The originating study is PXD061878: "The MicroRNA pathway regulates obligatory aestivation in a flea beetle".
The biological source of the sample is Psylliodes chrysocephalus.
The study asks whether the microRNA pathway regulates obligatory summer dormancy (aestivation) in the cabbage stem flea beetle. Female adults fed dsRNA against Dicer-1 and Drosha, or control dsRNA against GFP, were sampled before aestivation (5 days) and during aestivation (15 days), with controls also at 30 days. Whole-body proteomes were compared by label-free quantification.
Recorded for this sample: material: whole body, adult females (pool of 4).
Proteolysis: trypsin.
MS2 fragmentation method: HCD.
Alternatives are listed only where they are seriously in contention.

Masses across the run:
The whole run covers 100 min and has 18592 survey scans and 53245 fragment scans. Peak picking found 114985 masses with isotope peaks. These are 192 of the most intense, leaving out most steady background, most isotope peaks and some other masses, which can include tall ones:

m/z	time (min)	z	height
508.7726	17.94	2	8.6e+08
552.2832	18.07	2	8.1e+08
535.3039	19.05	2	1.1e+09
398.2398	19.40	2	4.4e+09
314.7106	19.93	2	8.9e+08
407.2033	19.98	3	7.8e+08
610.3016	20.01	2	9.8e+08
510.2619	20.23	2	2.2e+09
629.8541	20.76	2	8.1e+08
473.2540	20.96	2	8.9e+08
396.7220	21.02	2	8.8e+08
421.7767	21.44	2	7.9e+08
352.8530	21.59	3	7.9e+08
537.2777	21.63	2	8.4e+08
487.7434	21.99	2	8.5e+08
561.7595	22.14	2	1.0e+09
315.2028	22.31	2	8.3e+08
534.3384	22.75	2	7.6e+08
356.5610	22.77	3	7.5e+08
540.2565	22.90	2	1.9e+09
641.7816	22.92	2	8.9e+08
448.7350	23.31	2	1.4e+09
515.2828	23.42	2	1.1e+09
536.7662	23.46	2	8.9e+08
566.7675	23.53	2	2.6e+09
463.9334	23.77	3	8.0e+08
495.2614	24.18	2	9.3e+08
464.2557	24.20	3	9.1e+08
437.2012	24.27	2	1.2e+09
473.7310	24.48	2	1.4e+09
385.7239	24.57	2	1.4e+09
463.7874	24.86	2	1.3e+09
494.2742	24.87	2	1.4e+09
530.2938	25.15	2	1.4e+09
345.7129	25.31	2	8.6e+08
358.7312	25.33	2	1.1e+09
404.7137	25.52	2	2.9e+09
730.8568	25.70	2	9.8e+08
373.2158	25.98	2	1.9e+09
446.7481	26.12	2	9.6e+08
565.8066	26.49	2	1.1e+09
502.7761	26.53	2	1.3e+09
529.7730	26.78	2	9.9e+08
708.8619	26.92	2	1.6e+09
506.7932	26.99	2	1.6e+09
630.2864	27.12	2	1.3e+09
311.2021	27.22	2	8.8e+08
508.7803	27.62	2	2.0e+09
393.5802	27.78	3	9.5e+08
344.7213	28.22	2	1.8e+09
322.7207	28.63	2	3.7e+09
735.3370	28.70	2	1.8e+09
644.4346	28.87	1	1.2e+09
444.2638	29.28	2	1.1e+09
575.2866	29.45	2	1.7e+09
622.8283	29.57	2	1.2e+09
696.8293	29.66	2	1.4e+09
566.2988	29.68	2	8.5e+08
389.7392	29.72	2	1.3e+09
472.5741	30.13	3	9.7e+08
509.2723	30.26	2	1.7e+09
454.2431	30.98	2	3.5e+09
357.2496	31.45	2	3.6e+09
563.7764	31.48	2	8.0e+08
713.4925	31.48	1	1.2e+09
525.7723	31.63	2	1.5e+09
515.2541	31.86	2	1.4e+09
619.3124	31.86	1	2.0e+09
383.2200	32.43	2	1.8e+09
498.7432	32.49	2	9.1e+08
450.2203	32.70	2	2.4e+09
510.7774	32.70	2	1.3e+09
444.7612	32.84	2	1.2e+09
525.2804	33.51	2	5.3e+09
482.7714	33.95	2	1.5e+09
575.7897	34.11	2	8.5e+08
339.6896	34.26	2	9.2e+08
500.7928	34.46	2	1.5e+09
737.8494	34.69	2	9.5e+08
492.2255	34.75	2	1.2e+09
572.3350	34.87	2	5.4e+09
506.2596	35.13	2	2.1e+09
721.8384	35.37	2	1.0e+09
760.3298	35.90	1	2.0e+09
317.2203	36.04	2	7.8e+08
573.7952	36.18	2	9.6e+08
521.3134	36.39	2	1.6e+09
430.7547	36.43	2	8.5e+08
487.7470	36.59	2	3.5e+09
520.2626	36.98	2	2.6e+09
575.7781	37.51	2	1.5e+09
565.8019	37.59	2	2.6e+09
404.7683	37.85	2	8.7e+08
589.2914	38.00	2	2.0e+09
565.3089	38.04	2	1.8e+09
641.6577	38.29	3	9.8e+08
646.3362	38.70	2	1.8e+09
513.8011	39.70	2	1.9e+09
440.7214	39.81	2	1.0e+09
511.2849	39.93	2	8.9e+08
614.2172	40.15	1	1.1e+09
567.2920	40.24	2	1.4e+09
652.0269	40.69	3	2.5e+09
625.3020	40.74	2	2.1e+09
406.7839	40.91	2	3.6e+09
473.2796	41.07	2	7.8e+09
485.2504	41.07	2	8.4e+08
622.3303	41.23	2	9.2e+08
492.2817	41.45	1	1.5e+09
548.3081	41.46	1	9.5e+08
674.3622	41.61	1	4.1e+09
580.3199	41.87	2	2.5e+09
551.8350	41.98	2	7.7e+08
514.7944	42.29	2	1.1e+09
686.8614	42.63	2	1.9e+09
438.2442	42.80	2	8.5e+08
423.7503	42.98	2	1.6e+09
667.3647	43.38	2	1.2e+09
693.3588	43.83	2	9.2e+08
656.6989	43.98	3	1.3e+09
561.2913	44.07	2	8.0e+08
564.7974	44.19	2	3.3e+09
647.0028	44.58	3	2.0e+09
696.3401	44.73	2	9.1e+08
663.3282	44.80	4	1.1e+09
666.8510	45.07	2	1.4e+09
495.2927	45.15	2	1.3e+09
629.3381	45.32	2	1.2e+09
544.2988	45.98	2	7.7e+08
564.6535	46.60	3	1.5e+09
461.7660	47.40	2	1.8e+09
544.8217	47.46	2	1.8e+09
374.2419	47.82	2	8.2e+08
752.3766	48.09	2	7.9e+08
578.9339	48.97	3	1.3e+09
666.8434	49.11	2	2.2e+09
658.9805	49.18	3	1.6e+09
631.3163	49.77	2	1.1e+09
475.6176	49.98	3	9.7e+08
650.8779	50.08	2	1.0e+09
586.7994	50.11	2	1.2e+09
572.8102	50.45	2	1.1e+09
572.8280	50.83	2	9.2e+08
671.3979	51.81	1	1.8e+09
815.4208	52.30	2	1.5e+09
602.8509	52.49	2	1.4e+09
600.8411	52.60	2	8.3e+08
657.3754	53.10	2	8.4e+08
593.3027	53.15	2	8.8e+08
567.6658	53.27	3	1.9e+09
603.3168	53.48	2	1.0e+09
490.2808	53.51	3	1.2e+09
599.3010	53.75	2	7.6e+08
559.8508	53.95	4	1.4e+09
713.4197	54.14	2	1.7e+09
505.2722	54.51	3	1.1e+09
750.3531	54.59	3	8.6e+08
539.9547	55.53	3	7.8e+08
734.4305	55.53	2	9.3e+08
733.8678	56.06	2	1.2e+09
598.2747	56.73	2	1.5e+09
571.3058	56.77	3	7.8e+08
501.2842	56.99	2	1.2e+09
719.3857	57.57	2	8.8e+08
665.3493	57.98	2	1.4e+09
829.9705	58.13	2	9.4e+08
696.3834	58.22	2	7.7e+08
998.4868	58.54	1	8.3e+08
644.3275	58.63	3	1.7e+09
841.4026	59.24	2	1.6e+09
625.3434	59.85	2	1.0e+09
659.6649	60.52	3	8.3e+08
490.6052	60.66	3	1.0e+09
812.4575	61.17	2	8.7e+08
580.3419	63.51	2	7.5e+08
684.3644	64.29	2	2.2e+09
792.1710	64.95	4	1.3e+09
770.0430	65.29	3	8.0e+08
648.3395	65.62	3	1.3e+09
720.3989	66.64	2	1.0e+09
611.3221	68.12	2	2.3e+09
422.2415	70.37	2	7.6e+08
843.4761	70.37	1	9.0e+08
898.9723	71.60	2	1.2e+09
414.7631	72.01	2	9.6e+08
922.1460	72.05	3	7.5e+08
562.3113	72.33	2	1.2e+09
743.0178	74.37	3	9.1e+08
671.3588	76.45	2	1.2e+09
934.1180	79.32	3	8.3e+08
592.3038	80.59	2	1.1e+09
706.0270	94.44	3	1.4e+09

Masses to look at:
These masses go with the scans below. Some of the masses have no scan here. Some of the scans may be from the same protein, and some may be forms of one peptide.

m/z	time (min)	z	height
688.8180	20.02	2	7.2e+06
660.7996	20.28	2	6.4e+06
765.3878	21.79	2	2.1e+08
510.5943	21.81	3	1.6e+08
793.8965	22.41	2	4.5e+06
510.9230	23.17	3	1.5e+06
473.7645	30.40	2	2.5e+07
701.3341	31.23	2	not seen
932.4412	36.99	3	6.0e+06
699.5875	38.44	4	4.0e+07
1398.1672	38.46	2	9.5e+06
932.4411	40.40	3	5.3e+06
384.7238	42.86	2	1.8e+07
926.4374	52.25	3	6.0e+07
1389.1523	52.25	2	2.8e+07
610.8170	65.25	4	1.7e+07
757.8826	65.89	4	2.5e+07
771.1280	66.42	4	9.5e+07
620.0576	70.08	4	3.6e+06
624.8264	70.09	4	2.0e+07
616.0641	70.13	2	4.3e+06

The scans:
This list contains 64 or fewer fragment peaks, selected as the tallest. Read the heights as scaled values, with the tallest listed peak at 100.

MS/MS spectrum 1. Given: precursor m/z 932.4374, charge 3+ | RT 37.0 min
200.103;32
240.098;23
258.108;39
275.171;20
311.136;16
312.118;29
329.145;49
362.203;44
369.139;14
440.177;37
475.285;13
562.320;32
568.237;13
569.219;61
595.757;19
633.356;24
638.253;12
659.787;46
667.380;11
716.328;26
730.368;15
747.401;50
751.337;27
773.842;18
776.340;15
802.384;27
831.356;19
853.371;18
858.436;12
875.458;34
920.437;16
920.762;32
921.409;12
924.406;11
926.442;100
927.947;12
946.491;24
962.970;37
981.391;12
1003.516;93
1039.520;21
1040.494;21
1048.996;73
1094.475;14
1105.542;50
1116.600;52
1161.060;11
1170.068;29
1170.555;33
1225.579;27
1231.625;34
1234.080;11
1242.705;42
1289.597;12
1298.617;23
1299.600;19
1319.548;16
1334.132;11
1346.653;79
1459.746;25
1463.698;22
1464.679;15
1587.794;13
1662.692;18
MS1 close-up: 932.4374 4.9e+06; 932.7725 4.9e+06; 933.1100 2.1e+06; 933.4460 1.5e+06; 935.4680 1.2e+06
What each peak is:
mz,ion
200.103,b2
240.098,internal EQ-H2O
258.108,internal EQ
275.171,y3
311.136,b3-H2O
312.118,b3-NH3
329.145,b3
362.203,y4
440.177,b4-NH3
475.285,y5
562.320,y6
568.237,b5-H2O
569.219,b5-NH3
595.757,b11-H2O++
633.356,y7
659.787,b12-H2O++
716.328,b13-H2O++
730.368,y15++
747.401,y8
773.842,b14-H2O++
831.356,b15-H2O++
853.371,b8-H2O
858.436,y9-NH3
875.458,y9
924.406,b9-H2O
926.442,parent-H2O+++
946.491,y10
962.970,y19++
1003.516,y11
1040.494,y21-NH3++
1048.996,y21++
1105.542,y22++
1116.600,y12
1161.060,y23-H2O++
1170.068,y23++
1225.579,y24-NH3++
1231.625,y13
1234.080,y24++
1289.597,b25++
1298.617,y25++
1319.548,b12-NH3
1334.132,y26++
1346.653,y14
1459.746,y15
1587.794,y16
1662.692,b15-NH3
Call: QAEQELGDAHEQLN[+0.9840]DLGAQNASLSGAK
ID confidence: 95%

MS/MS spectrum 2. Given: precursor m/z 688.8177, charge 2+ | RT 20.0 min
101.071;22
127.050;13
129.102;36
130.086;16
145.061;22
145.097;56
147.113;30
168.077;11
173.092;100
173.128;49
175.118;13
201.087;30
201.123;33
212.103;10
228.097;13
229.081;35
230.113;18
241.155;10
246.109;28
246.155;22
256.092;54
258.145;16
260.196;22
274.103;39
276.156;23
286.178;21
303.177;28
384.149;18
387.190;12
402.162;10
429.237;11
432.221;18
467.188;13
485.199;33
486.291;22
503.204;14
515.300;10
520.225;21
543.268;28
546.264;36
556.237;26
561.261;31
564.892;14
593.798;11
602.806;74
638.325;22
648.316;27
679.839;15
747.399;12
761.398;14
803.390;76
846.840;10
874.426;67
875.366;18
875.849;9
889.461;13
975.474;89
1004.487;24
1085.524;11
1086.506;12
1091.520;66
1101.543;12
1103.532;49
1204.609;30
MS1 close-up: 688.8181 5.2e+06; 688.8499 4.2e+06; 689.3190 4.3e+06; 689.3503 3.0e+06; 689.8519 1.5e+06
What each peak is:
mz,ion
101.071,immonium Q
145.061,a1
175.118,y1
246.109,a2
256.092,b2-H2O
274.103,b2
286.178,internal TAL
303.177,y2
384.149,b3-H2O
402.162,b3
432.221,y3
485.199,b4-H2O
503.204,b4
543.268,y9-H2O++
556.237,b5-H2O
561.261,y4
803.390,y6
874.426,y7
975.474,y8
1085.524,y9-H2O
1086.506,y9-NH3
1103.532,y9
Call: [+57.0215]-DTQTALEEEQR
ID confidence: 70%

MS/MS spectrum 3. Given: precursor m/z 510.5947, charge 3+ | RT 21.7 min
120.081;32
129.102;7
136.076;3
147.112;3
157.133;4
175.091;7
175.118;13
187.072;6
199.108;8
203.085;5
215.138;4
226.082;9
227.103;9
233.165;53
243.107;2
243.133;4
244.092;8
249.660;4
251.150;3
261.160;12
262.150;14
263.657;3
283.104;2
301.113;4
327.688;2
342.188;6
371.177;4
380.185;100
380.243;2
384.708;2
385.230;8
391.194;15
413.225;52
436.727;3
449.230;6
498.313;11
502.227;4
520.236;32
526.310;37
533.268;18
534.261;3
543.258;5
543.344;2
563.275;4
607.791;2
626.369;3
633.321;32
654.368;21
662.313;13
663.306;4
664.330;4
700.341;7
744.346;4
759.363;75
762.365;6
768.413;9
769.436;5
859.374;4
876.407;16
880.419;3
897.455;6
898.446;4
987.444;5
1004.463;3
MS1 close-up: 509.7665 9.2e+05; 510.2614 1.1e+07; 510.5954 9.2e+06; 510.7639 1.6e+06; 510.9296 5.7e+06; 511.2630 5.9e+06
What each peak is:
mz,ion
175.118,y1
262.150,y2
263.657,b5++
327.688,b6++
342.188,b3
384.708,b7++
385.230,a4
391.194,y3
413.225,b4
449.230,b8++
498.313,a5
502.227,y4-H2O
520.236,y4
526.310,b5
626.369,a6
633.321,y5
654.368,b6
744.346,y6-H2O
762.365,y6
768.413,b7
859.374,y7-NH3
876.407,y7
880.419,b8-NH3
897.455,b8
987.444,y8-NH3
1004.463,y8
Call: RANALQNELEESR
ID confidence: 99%

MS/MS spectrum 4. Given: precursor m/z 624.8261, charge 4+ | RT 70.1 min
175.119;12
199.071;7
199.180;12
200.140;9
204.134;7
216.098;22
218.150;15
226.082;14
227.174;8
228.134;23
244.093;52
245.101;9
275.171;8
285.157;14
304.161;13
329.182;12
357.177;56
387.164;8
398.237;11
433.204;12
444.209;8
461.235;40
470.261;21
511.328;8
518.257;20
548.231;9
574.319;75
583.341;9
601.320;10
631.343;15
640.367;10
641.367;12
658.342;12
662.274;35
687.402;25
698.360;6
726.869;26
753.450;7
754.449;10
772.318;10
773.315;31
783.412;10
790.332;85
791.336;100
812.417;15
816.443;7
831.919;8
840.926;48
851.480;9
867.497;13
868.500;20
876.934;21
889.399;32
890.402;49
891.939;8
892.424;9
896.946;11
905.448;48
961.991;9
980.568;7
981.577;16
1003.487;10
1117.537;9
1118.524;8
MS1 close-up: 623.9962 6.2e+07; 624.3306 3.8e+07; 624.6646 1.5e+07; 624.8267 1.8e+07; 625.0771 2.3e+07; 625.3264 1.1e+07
What each peak is:
mz,ion
200.140,y2-H2O
218.150,y2
329.182,y3-H2O
357.177,internal LNE
444.209,y4-NH3
461.235,y4
470.261,internal ELLN
574.319,y5
658.342,b5
687.402,y6
726.869,b12++
783.412,b13++
816.443,y7
831.919,b14-H2O++
840.926,b14++
905.448,b15++
961.991,b16++
Call: [+57.0215]-KLETELQTLHSDLDELLNEAK
ID confidence: 15%
Not ruled out: KLETELQTLH[+57.0215]SDLDELLNEAK (10%)
Too few site-determining ions to place the modification firmly.

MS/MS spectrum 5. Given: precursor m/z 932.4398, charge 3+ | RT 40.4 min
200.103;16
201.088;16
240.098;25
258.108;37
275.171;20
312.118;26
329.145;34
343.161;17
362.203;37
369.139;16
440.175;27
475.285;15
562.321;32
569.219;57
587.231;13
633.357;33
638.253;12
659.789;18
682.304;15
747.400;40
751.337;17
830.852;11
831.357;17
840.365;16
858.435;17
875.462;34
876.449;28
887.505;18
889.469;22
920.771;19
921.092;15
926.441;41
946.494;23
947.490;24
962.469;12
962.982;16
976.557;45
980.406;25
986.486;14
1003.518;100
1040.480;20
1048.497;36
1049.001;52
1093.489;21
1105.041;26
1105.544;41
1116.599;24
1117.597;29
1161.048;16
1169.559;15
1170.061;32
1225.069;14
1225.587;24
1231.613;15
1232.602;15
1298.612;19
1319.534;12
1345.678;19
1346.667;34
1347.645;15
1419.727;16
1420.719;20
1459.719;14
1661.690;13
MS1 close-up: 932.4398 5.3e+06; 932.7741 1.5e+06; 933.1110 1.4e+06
What each peak is:
mz,ion
200.103,b2
201.088,internal AE
240.098,internal EQ-H2O
258.108,internal EQ
275.171,y3
312.118,b3-NH3
329.145,b3
343.161,internal LND
362.203,y4
440.175,b4-NH3
475.285,y5
562.321,y6
569.219,b5-NH3
633.357,y7
682.304,b6-NH3
747.400,y8
831.357,b15-H2O++
840.365,b15++
858.435,y9-NH3
875.462,y9
926.441,parent-H2O+++
946.494,y10
947.490,y10 isotope
962.982,y19++
986.486,y11-NH3
1003.518,y11
1040.480,y21-NH3++
1049.001,y21++
1105.544,y22++
1116.599,y12
1117.597,y12 isotope
1161.048,y23-H2O++
1170.061,y23++
1225.069,y24-H2O++
1225.587,y24-NH3++
1231.613,y13
1298.612,y25++
1319.534,b12-H2O
1345.678,y14
1661.690,b15-H2O
Call: QAEQELGDAHEQ[+0.9840]LNDLGAQNASLSGAK
ID confidence: 35%
Not ruled out: QAEQELGDAHEQLN[+0.9840]DLGAQNASLSGAK (30%); QAEQ[+0.9840]ELGDAHEQLNDLGAQNASLSGAK (20%); Q[+0.9840]AEQELGDAHEQLNDLGAQNASLSGAK (10%)
Too few site-determining ions to place the modification firmly.

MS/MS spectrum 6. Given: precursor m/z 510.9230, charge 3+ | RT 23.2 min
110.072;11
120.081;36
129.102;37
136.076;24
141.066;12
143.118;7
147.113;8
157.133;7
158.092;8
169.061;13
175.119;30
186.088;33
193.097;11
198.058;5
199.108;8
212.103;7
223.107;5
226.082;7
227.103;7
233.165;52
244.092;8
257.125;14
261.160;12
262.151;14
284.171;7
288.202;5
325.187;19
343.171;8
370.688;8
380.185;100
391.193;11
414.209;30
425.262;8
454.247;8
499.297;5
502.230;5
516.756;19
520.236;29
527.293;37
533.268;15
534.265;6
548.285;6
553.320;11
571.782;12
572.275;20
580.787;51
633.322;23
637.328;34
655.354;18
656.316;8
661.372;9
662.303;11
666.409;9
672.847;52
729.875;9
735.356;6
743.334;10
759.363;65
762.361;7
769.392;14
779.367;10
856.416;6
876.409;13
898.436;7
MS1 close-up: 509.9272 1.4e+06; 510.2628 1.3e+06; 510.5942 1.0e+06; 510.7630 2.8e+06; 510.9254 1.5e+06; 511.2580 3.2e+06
Compared with scan 3, the neutral mass is about 0.98 Da heavier. The peaks in common include that scan's y1, y2, y3, y4, y5, y6 and y7. Moved by the same mass: scan 3's b3 to 343.171, b4 to 414.209, b5 to 527.293, b6 to 655.354, b7 to 769.392.
What each peak is:
mz,ion
158.092,y1-NH3
175.119,y1
262.151,y2
343.171,b3
391.193,y3
414.209,b4
499.297,a5
502.230,y4-H2O
520.236,y4
527.293,b5
633.322,y5
655.354,b6
762.361,y6
769.392,b7
876.409,y7
898.436,b8
Call: RAN[+0.9840]ALQNELEESR
ID confidence: 90%

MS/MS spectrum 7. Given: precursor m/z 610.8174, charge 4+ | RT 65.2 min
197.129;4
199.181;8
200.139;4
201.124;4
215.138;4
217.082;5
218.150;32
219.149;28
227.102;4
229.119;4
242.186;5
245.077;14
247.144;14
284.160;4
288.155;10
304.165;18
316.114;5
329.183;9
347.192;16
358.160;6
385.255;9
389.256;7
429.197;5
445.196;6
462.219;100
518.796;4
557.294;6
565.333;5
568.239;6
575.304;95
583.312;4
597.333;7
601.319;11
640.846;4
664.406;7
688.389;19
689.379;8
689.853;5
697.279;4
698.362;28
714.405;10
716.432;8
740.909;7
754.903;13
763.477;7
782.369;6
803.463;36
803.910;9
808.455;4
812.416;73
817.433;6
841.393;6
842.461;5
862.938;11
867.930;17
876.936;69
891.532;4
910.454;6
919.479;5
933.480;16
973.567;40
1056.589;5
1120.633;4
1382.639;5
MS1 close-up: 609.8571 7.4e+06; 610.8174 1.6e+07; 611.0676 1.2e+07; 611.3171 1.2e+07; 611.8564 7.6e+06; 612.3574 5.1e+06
What each peak is:
mz,ion
197.129,internal TL-H2O
200.139,y2-H2O
201.124,y2-NH3
215.138,internal TL
217.082,internal DE-CO
218.150,y2
229.119,internal DL
242.186,b2
245.077,internal DE
288.155,y5++
316.114,internal N[+0.9840]EA
329.183,y3-H2O
347.192,y3
358.160,internal LDE
429.197,internal LN[+0.9840]EA
445.196,y4-NH3
462.219,y4
557.294,y5-H2O
575.304,y5
583.312,b5-H2O
597.333,b10++
601.319,b5
640.846,b11++
688.389,y6
689.853,b12-NH3++
698.362,b12++
714.405,b6
754.903,b13++
803.910,b14-NH3++
812.416,b14++
817.433,y7
842.461,b7
867.930,b15-H2O++
876.936,b15++
933.480,b16++
1056.589,b9
Call: KLETELQTLHSDLDELLN[+0.9840]EAK
ID confidence: 99%

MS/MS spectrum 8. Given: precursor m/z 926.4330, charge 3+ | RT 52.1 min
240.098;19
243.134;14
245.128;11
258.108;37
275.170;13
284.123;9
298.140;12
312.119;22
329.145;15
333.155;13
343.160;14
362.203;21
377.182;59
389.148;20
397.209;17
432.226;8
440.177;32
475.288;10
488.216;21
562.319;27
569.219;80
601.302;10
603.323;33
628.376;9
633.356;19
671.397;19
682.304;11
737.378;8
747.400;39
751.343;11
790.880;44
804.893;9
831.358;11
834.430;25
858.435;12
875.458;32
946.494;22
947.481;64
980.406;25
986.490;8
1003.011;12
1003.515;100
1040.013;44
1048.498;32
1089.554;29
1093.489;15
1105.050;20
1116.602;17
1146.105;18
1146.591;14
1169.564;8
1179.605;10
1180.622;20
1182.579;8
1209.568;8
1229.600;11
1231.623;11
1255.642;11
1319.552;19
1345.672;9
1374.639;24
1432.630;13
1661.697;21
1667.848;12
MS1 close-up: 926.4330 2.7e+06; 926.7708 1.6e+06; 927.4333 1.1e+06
Compared with scan 1, the neutral mass is about 18.01 Da lighter. Recurring here: scan 1's y6, y7, y8, y9, y10, y11, y12 and y13.
What each peak is:
mz,ion
240.098,internal EQ-H2O
243.134,internal EL
258.108,internal EQ
275.170,y3
284.123,a3
312.119,b3
329.145,internal AEQ
343.160,internal LND
362.203,y4
440.177,b4
475.288,y5
562.319,y6
569.219,b5
633.356,y7
682.304,b6
747.400,y8
831.358,b15++
858.435,y17++
875.458,y9
946.494,y10
986.490,y11-NH3
1003.515,y11
1048.498,y21++
1105.050,y22++
1116.602,y12
1169.564,y23++
1231.623,y13
1319.552,b12
1345.672,y14
1432.630,b13
1661.697,b15
Call: [-17.0265]-QAEQELGDAHEQLNDLGAQNASLSGAK
ID confidence: 90%

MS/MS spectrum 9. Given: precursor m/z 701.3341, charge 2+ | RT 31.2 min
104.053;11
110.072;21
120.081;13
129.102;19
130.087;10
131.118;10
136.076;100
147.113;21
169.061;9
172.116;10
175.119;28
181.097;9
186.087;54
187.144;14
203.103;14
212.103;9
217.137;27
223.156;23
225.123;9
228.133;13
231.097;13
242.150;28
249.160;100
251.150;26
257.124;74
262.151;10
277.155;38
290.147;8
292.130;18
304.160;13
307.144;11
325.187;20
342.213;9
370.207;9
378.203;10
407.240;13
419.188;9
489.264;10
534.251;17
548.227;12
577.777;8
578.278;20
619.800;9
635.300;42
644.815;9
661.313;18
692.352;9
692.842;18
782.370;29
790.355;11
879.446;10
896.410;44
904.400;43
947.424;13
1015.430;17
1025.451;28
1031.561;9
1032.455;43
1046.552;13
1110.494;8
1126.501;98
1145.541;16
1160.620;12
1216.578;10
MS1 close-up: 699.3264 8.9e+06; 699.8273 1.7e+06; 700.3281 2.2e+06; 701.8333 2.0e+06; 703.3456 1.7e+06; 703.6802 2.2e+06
What each peak is:
mz,ion
169.061,b2-NH3
175.119,y1
186.087,b2
257.124,b3
290.147,y2
342.213,a4
370.207,b4
419.188,y3
548.227,y4
661.313,y5
790.355,y6
904.400,y7
1015.430,y8-NH3
1032.455,y8
1145.541,y9
1216.578,y10
Call: ANALQNELEES[+27.9949]R
ID confidence: 85%

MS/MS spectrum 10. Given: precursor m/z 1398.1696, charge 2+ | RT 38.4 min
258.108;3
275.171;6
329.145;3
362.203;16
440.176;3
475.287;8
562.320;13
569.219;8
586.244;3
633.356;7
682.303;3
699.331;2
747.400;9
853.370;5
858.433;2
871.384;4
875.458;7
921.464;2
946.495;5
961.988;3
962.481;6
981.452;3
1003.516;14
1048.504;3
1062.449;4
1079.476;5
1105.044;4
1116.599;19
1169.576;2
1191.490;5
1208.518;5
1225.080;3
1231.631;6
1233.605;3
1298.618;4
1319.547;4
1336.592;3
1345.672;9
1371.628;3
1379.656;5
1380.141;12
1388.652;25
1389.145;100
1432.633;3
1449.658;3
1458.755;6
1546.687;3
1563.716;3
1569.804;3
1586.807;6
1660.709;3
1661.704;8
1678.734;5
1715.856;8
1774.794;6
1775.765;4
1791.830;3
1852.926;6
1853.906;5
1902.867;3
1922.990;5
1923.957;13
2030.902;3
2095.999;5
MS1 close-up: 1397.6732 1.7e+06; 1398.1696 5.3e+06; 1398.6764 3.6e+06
What each peak is:
mz,ion
258.108,internal EQ
275.171,y3
329.145,b3
362.203,y4
440.176,b4-NH3
475.287,y5
562.320,y6
569.219,b5-NH3
586.244,b5
633.356,y7
682.303,b6-NH3
699.331,b6
747.400,y8
853.370,b8-H2O
858.433,y17++
871.384,b8
875.458,y9
946.495,y10
962.481,y19++
1003.516,y11
1048.504,y21++
1062.449,b10-NH3
1079.476,b10
1105.044,y22++
1116.599,y12
1169.576,y23++
1191.490,b11-NH3
1208.518,b11
1225.080,y24-NH3++
1231.631,y13
1233.605,y24++
1319.547,b12-NH3
1345.672,y14
1388.652,parent-H2O++
1389.145,parent-NH3++
1432.633,b13-NH3
1449.658,b13
1458.755,y15
1546.687,b14-NH3
1563.716,b14
1586.807,y16
1660.709,b15-H2O
1661.704,b15-NH3
1678.734,b15
1715.856,y17
1774.794,b16-NH3
1791.830,b16
1852.926,y18
1923.957,y19
2030.902,b19-NH3
2095.999,y21
Call: QAEQELGDAHEQLNDLGAQNASLSGAK as its M+1 isotope
ID confidence: 99%

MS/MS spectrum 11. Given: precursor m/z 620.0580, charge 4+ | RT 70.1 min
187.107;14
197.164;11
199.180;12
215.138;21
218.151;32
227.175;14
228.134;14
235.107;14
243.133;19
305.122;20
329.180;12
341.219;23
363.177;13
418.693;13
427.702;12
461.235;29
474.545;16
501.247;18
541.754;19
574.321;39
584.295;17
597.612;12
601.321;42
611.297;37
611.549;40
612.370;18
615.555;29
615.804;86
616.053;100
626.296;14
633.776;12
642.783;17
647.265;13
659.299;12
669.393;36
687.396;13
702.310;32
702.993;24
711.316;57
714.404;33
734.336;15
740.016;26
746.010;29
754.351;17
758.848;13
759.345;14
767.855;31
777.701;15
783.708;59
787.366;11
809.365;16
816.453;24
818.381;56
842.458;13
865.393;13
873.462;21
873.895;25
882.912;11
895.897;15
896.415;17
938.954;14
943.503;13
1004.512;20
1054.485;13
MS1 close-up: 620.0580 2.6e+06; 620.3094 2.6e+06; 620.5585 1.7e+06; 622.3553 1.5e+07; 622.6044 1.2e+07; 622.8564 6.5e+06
Compared with scan 7, this peptide measures about 36.96 Da heavier. Shared peaks include that scan's b5, b6, b7 and y2.
What each peak is:
mz,ion
199.180,internal LL-CO
215.138,internal TL
218.151,y2
227.175,internal LL
228.134,internal LN
243.133,internal LE
329.180,y3-H2O
341.219,internal LLN
461.235,y4
474.545,y12+++
541.754,y9++
574.321,y5
584.295,b5-NH3
597.612,b15+++
601.321,b5
615.555,parent-H2O++++
615.804,parent-NH3++++
616.053,parent-NH3++++ isotope
626.296,y16+++
633.776,y11-H2O++
642.783,y11++
669.393,y6-H2O
687.396,y6
702.310,y12-H2O++
702.993,y18+++
711.316,y12++
714.404,b6
746.010,y19+++
758.848,y13-H2O++
759.345,y13-NH3++
767.855,y13++
777.701,b20+++
783.708,y20+++
809.365,y14-H2O++
816.453,y7
818.381,y14++
842.458,b7
873.895,y15-NH3++
895.897,b15++
938.954,y16++
943.503,b8
Call: KLETELQTLHSDLDELLNEAK with a calcium ion in place of two protons (+37.947 Da); the site is not settled
ID confidence: 90%

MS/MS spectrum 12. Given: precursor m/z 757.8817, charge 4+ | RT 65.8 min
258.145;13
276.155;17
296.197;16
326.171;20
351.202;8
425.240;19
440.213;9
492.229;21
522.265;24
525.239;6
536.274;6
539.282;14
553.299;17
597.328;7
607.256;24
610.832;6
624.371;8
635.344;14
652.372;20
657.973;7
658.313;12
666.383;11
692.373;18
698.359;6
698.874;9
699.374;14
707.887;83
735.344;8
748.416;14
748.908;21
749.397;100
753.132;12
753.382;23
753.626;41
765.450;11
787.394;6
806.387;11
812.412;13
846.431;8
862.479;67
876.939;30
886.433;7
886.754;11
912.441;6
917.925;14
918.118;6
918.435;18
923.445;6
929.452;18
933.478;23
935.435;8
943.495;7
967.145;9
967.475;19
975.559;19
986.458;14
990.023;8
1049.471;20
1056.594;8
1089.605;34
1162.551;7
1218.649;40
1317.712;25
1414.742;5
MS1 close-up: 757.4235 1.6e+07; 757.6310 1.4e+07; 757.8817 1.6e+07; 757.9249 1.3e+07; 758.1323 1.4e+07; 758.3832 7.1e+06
What each peak is:
mz,ion
258.145,y2-H2O
276.155,y2
492.229,y4
525.239,y9++
597.328,b10++
607.256,y5
657.973,y17+++
658.313,y17+++ isotope
698.359,b12++
735.344,y6
753.132,parent-H2O++++
753.382,parent-NH3++++
753.626,parent-NH3++++ isotope
806.387,y7
812.412,b14++
876.939,b15++
886.433,y23+++
917.925,y16++
918.118,b24+++
918.435,y16++ isotope
929.452,y24+++
933.478,b16++
935.435,y8
943.495,b8
967.145,y25+++
967.475,y25+++ isotope
986.458,y17++
990.023,b17++
1049.471,y9
1056.594,b9
1162.551,y10
Call: KLETELQTLHSDLDELLNEAKN[+0.9840]SEEK as its M+1 isotope
ID confidence: 90%

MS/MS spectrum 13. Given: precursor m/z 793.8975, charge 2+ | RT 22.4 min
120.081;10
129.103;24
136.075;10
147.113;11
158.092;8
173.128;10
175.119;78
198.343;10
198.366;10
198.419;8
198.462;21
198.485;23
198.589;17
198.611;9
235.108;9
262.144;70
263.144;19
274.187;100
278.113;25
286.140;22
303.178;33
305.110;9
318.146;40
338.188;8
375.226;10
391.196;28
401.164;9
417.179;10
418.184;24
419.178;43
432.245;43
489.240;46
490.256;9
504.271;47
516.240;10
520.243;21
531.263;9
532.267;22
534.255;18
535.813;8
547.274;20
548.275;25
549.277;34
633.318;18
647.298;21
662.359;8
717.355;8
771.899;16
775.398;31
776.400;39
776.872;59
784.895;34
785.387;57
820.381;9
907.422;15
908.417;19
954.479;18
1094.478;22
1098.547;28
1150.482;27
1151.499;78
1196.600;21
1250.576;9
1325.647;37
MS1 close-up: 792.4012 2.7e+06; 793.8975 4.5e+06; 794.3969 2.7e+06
What each peak is: none
Call: none found

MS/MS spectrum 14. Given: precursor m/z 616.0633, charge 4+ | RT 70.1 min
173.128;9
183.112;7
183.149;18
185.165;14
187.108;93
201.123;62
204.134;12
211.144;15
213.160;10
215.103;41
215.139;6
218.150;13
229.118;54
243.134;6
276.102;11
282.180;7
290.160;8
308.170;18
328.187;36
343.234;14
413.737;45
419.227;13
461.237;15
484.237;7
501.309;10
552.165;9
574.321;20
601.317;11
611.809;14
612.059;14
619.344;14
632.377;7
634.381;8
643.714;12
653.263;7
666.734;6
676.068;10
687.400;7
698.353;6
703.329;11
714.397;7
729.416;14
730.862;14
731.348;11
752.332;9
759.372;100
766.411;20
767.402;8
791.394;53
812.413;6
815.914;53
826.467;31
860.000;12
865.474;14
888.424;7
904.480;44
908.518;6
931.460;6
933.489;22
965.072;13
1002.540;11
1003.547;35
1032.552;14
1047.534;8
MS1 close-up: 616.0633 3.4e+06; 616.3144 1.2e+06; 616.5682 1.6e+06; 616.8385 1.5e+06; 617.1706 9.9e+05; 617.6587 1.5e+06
What each peak is:
mz,ion
201.123,y2-NH3
218.150,y2
343.234,a3
461.237,y4
574.321,y5
601.317,b5
611.809,parent-NH3++++
612.059,parent-NH3++++ isotope
687.400,y6
698.353,b12++
703.329,y12++
714.397,b6
812.413,b14++
Call: KLETELQTLHSDLDELLNEAK and a sodium ion in place of a proton (+21.982 Da), position not fixed by the fragments
ID confidence: 40%

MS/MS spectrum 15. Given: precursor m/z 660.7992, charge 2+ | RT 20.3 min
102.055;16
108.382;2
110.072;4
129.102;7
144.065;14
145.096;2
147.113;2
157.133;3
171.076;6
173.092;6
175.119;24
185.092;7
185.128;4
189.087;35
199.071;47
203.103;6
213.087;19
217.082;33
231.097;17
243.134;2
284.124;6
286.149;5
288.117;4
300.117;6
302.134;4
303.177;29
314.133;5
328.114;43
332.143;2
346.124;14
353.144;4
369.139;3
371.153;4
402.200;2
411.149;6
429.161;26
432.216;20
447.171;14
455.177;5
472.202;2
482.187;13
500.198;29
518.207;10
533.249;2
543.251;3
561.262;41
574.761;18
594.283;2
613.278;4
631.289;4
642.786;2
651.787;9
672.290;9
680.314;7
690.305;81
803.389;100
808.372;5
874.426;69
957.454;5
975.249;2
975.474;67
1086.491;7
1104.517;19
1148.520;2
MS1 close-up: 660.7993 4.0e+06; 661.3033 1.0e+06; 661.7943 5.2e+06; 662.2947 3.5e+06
What each peak is:
mz,ion
102.055,immonium E
145.096,internal TA-CO
157.133,internal AL-CO
173.092,internal TA
175.119,y1
185.128,internal AL
189.087,a2
199.071,b2-H2O
203.103,internal TQ[+0.9840]-CO
213.087,internal TQ[+0.9840]-H2O
217.082,b2
231.097,internal TQ[+0.9840]
243.134,internal LE
284.124,internal Q[+0.9840]TA-H2O
286.149,y2-NH3
302.134,internal Q[+0.9840]TA
303.177,y2
314.133,internal TQ[+0.9840]T-H2O
328.114,b3-H2O
332.143,internal TQ[+0.9840]T
346.124,b3
402.200,y6++
429.161,b4-H2O
432.216,y3
447.171,b4
500.198,b5-H2O
518.207,b5
543.251,y4-H2O
561.262,y4
594.283,y10-H2O++
613.278,b6-H2O
631.289,b6
672.290,y5-H2O
690.305,y5
803.389,y6
874.426,y7
975.474,y8
1104.517,y9
Call: DTQ[+0.9840]TALEEEQR
ID confidence: 99%

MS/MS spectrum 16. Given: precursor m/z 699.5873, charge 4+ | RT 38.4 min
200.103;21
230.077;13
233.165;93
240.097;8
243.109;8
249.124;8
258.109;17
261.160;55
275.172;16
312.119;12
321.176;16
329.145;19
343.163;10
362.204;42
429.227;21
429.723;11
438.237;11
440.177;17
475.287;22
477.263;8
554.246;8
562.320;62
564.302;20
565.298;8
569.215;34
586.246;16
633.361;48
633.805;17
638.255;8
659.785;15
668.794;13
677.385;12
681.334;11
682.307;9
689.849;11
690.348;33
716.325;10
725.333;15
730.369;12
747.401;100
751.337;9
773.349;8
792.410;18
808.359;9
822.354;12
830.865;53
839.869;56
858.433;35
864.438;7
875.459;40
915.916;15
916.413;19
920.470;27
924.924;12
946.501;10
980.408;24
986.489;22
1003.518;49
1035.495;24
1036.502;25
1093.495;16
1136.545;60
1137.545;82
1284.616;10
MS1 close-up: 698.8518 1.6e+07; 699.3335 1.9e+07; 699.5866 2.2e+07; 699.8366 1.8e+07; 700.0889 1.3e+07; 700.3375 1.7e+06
What each peak is:
mz,ion
200.103,b2
230.077,internal ND
240.097,internal EQ-H2O
243.109,internal QN
258.109,internal EQ
275.172,y3
312.119,b3-NH3
329.145,b3
343.163,internal LND
362.204,y4
429.227,y9-H2O++
429.723,y9-NH3++
438.237,y9++
440.177,b4-NH3
475.287,y5
562.320,y6
569.215,b5-NH3
586.246,b5
633.361,y7
659.785,b12-H2O++
668.794,b12++
682.307,b6-NH3
716.325,b13-H2O++
725.333,b13++
730.369,y8-NH3
747.401,y8
773.349,b14-H2O++
830.865,b15-H2O++
839.869,b15++
858.433,y17++
875.459,y9
915.916,b17-H2O++
916.413,b17-NH3++
924.924,b17++
946.501,y10
986.489,y11-NH3
1003.518,y11
Call: QAEQELGDAHEQLNDLGAQNASLSGAK as its M+1 isotope
ID confidence: 99%

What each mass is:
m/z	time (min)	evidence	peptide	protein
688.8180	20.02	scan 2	[+57.0215]-DTQTALEEEQR (uncertain)	Myosin heavy chain, muscle (A0A9P0CBR1), if the peptide is right
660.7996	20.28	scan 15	DTQ[+0.9840]TALEEEQR	Myosin heavy chain, muscle (A0A9P0CBR1)
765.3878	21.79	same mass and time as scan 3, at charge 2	RANALQNELEESR	Myosin heavy chain, muscle (A0A9P0CBR1)
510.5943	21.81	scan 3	RANALQNELEESR	Myosin heavy chain, muscle (A0A9P0CBR1)
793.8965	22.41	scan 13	unknown	-
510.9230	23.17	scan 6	RAN[+0.9840]ALQNELEESR	Myosin heavy chain, muscle (A0A9P0CBR1)
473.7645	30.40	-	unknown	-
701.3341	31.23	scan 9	ANALQNELEES[+27.9949]R	Myosin heavy chain, muscle (A0A9P0CBR1)
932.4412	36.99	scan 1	QAEQELGDAHEQLN[+0.9840]DLGAQNASLSGAK	Myosin heavy chain, muscle (A0A9P0CBR1)
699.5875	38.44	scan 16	QAEQELGDAHEQLNDLGAQNASLSGAK as its M+1 isotope	Myosin heavy chain, muscle (A0A9P0CBR1)
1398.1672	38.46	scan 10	QAEQELGDAHEQLNDLGAQNASLSGAK as its M+1 isotope	Myosin heavy chain, muscle (A0A9P0CBR1)
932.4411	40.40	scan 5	QAEQELGDAHEQ[+0.9840]LNDLGAQNASLSGAK (site uncertain)	Myosin heavy chain, muscle (A0A9P0CBR1)
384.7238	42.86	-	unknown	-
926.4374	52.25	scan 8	[-17.0265]-QAEQELGDAHEQLNDLGAQNASLSGAK	Myosin heavy chain, muscle (A0A9P0CBR1)
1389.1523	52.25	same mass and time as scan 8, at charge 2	[-17.0265]-QAEQELGDAHEQLNDLGAQNASLSGAK	Myosin heavy chain, muscle (A0A9P0CBR1)
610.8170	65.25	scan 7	KLETELQTLHSDLDELLN[+0.9840]EAK	Myosin heavy chain, muscle (A0A9P0CBR1)
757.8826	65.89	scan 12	KLETELQTLHSDLDELLNEAKN[+0.9840]SEEK as its M+1 isotope	Myosin heavy chain, muscle (A0A9P0CBR1)
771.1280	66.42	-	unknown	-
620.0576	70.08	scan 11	KLETELQTLHSDLDELLNEAK + a calcium ion in place of two protons (+37.947 Da) (site open)	Myosin heavy chain, muscle (A0A9P0CBR1)
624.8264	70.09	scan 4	[+57.0215]-KLETELQTLHSDLDELLNEAK (only a guess)	Myosin heavy chain, muscle (A0A9P0CBR1), if the peptide is right
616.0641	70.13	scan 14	KLETELQTLHSDLDELLNEAK with a sodium ion in place of a proton (+21.982 Da) (unlocalised) (only a guess)	Myosin heavy chain, muscle (A0A9P0CBR1), if the peptide is right

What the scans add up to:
- Scans 1, 3, 5, 6, 7, 8, 9, 10, 11, 12, 15 and 16: 6 peptides of Myosin heavy chain, muscle (PSYICH_LOCUS1747, A0A9P0CBR1). These scans cover residues 1649-1659, 1674-1686, 1698-1724 and 1726-1751 of its 1962 residues. Scans 2, 4 and 14 may belong here too.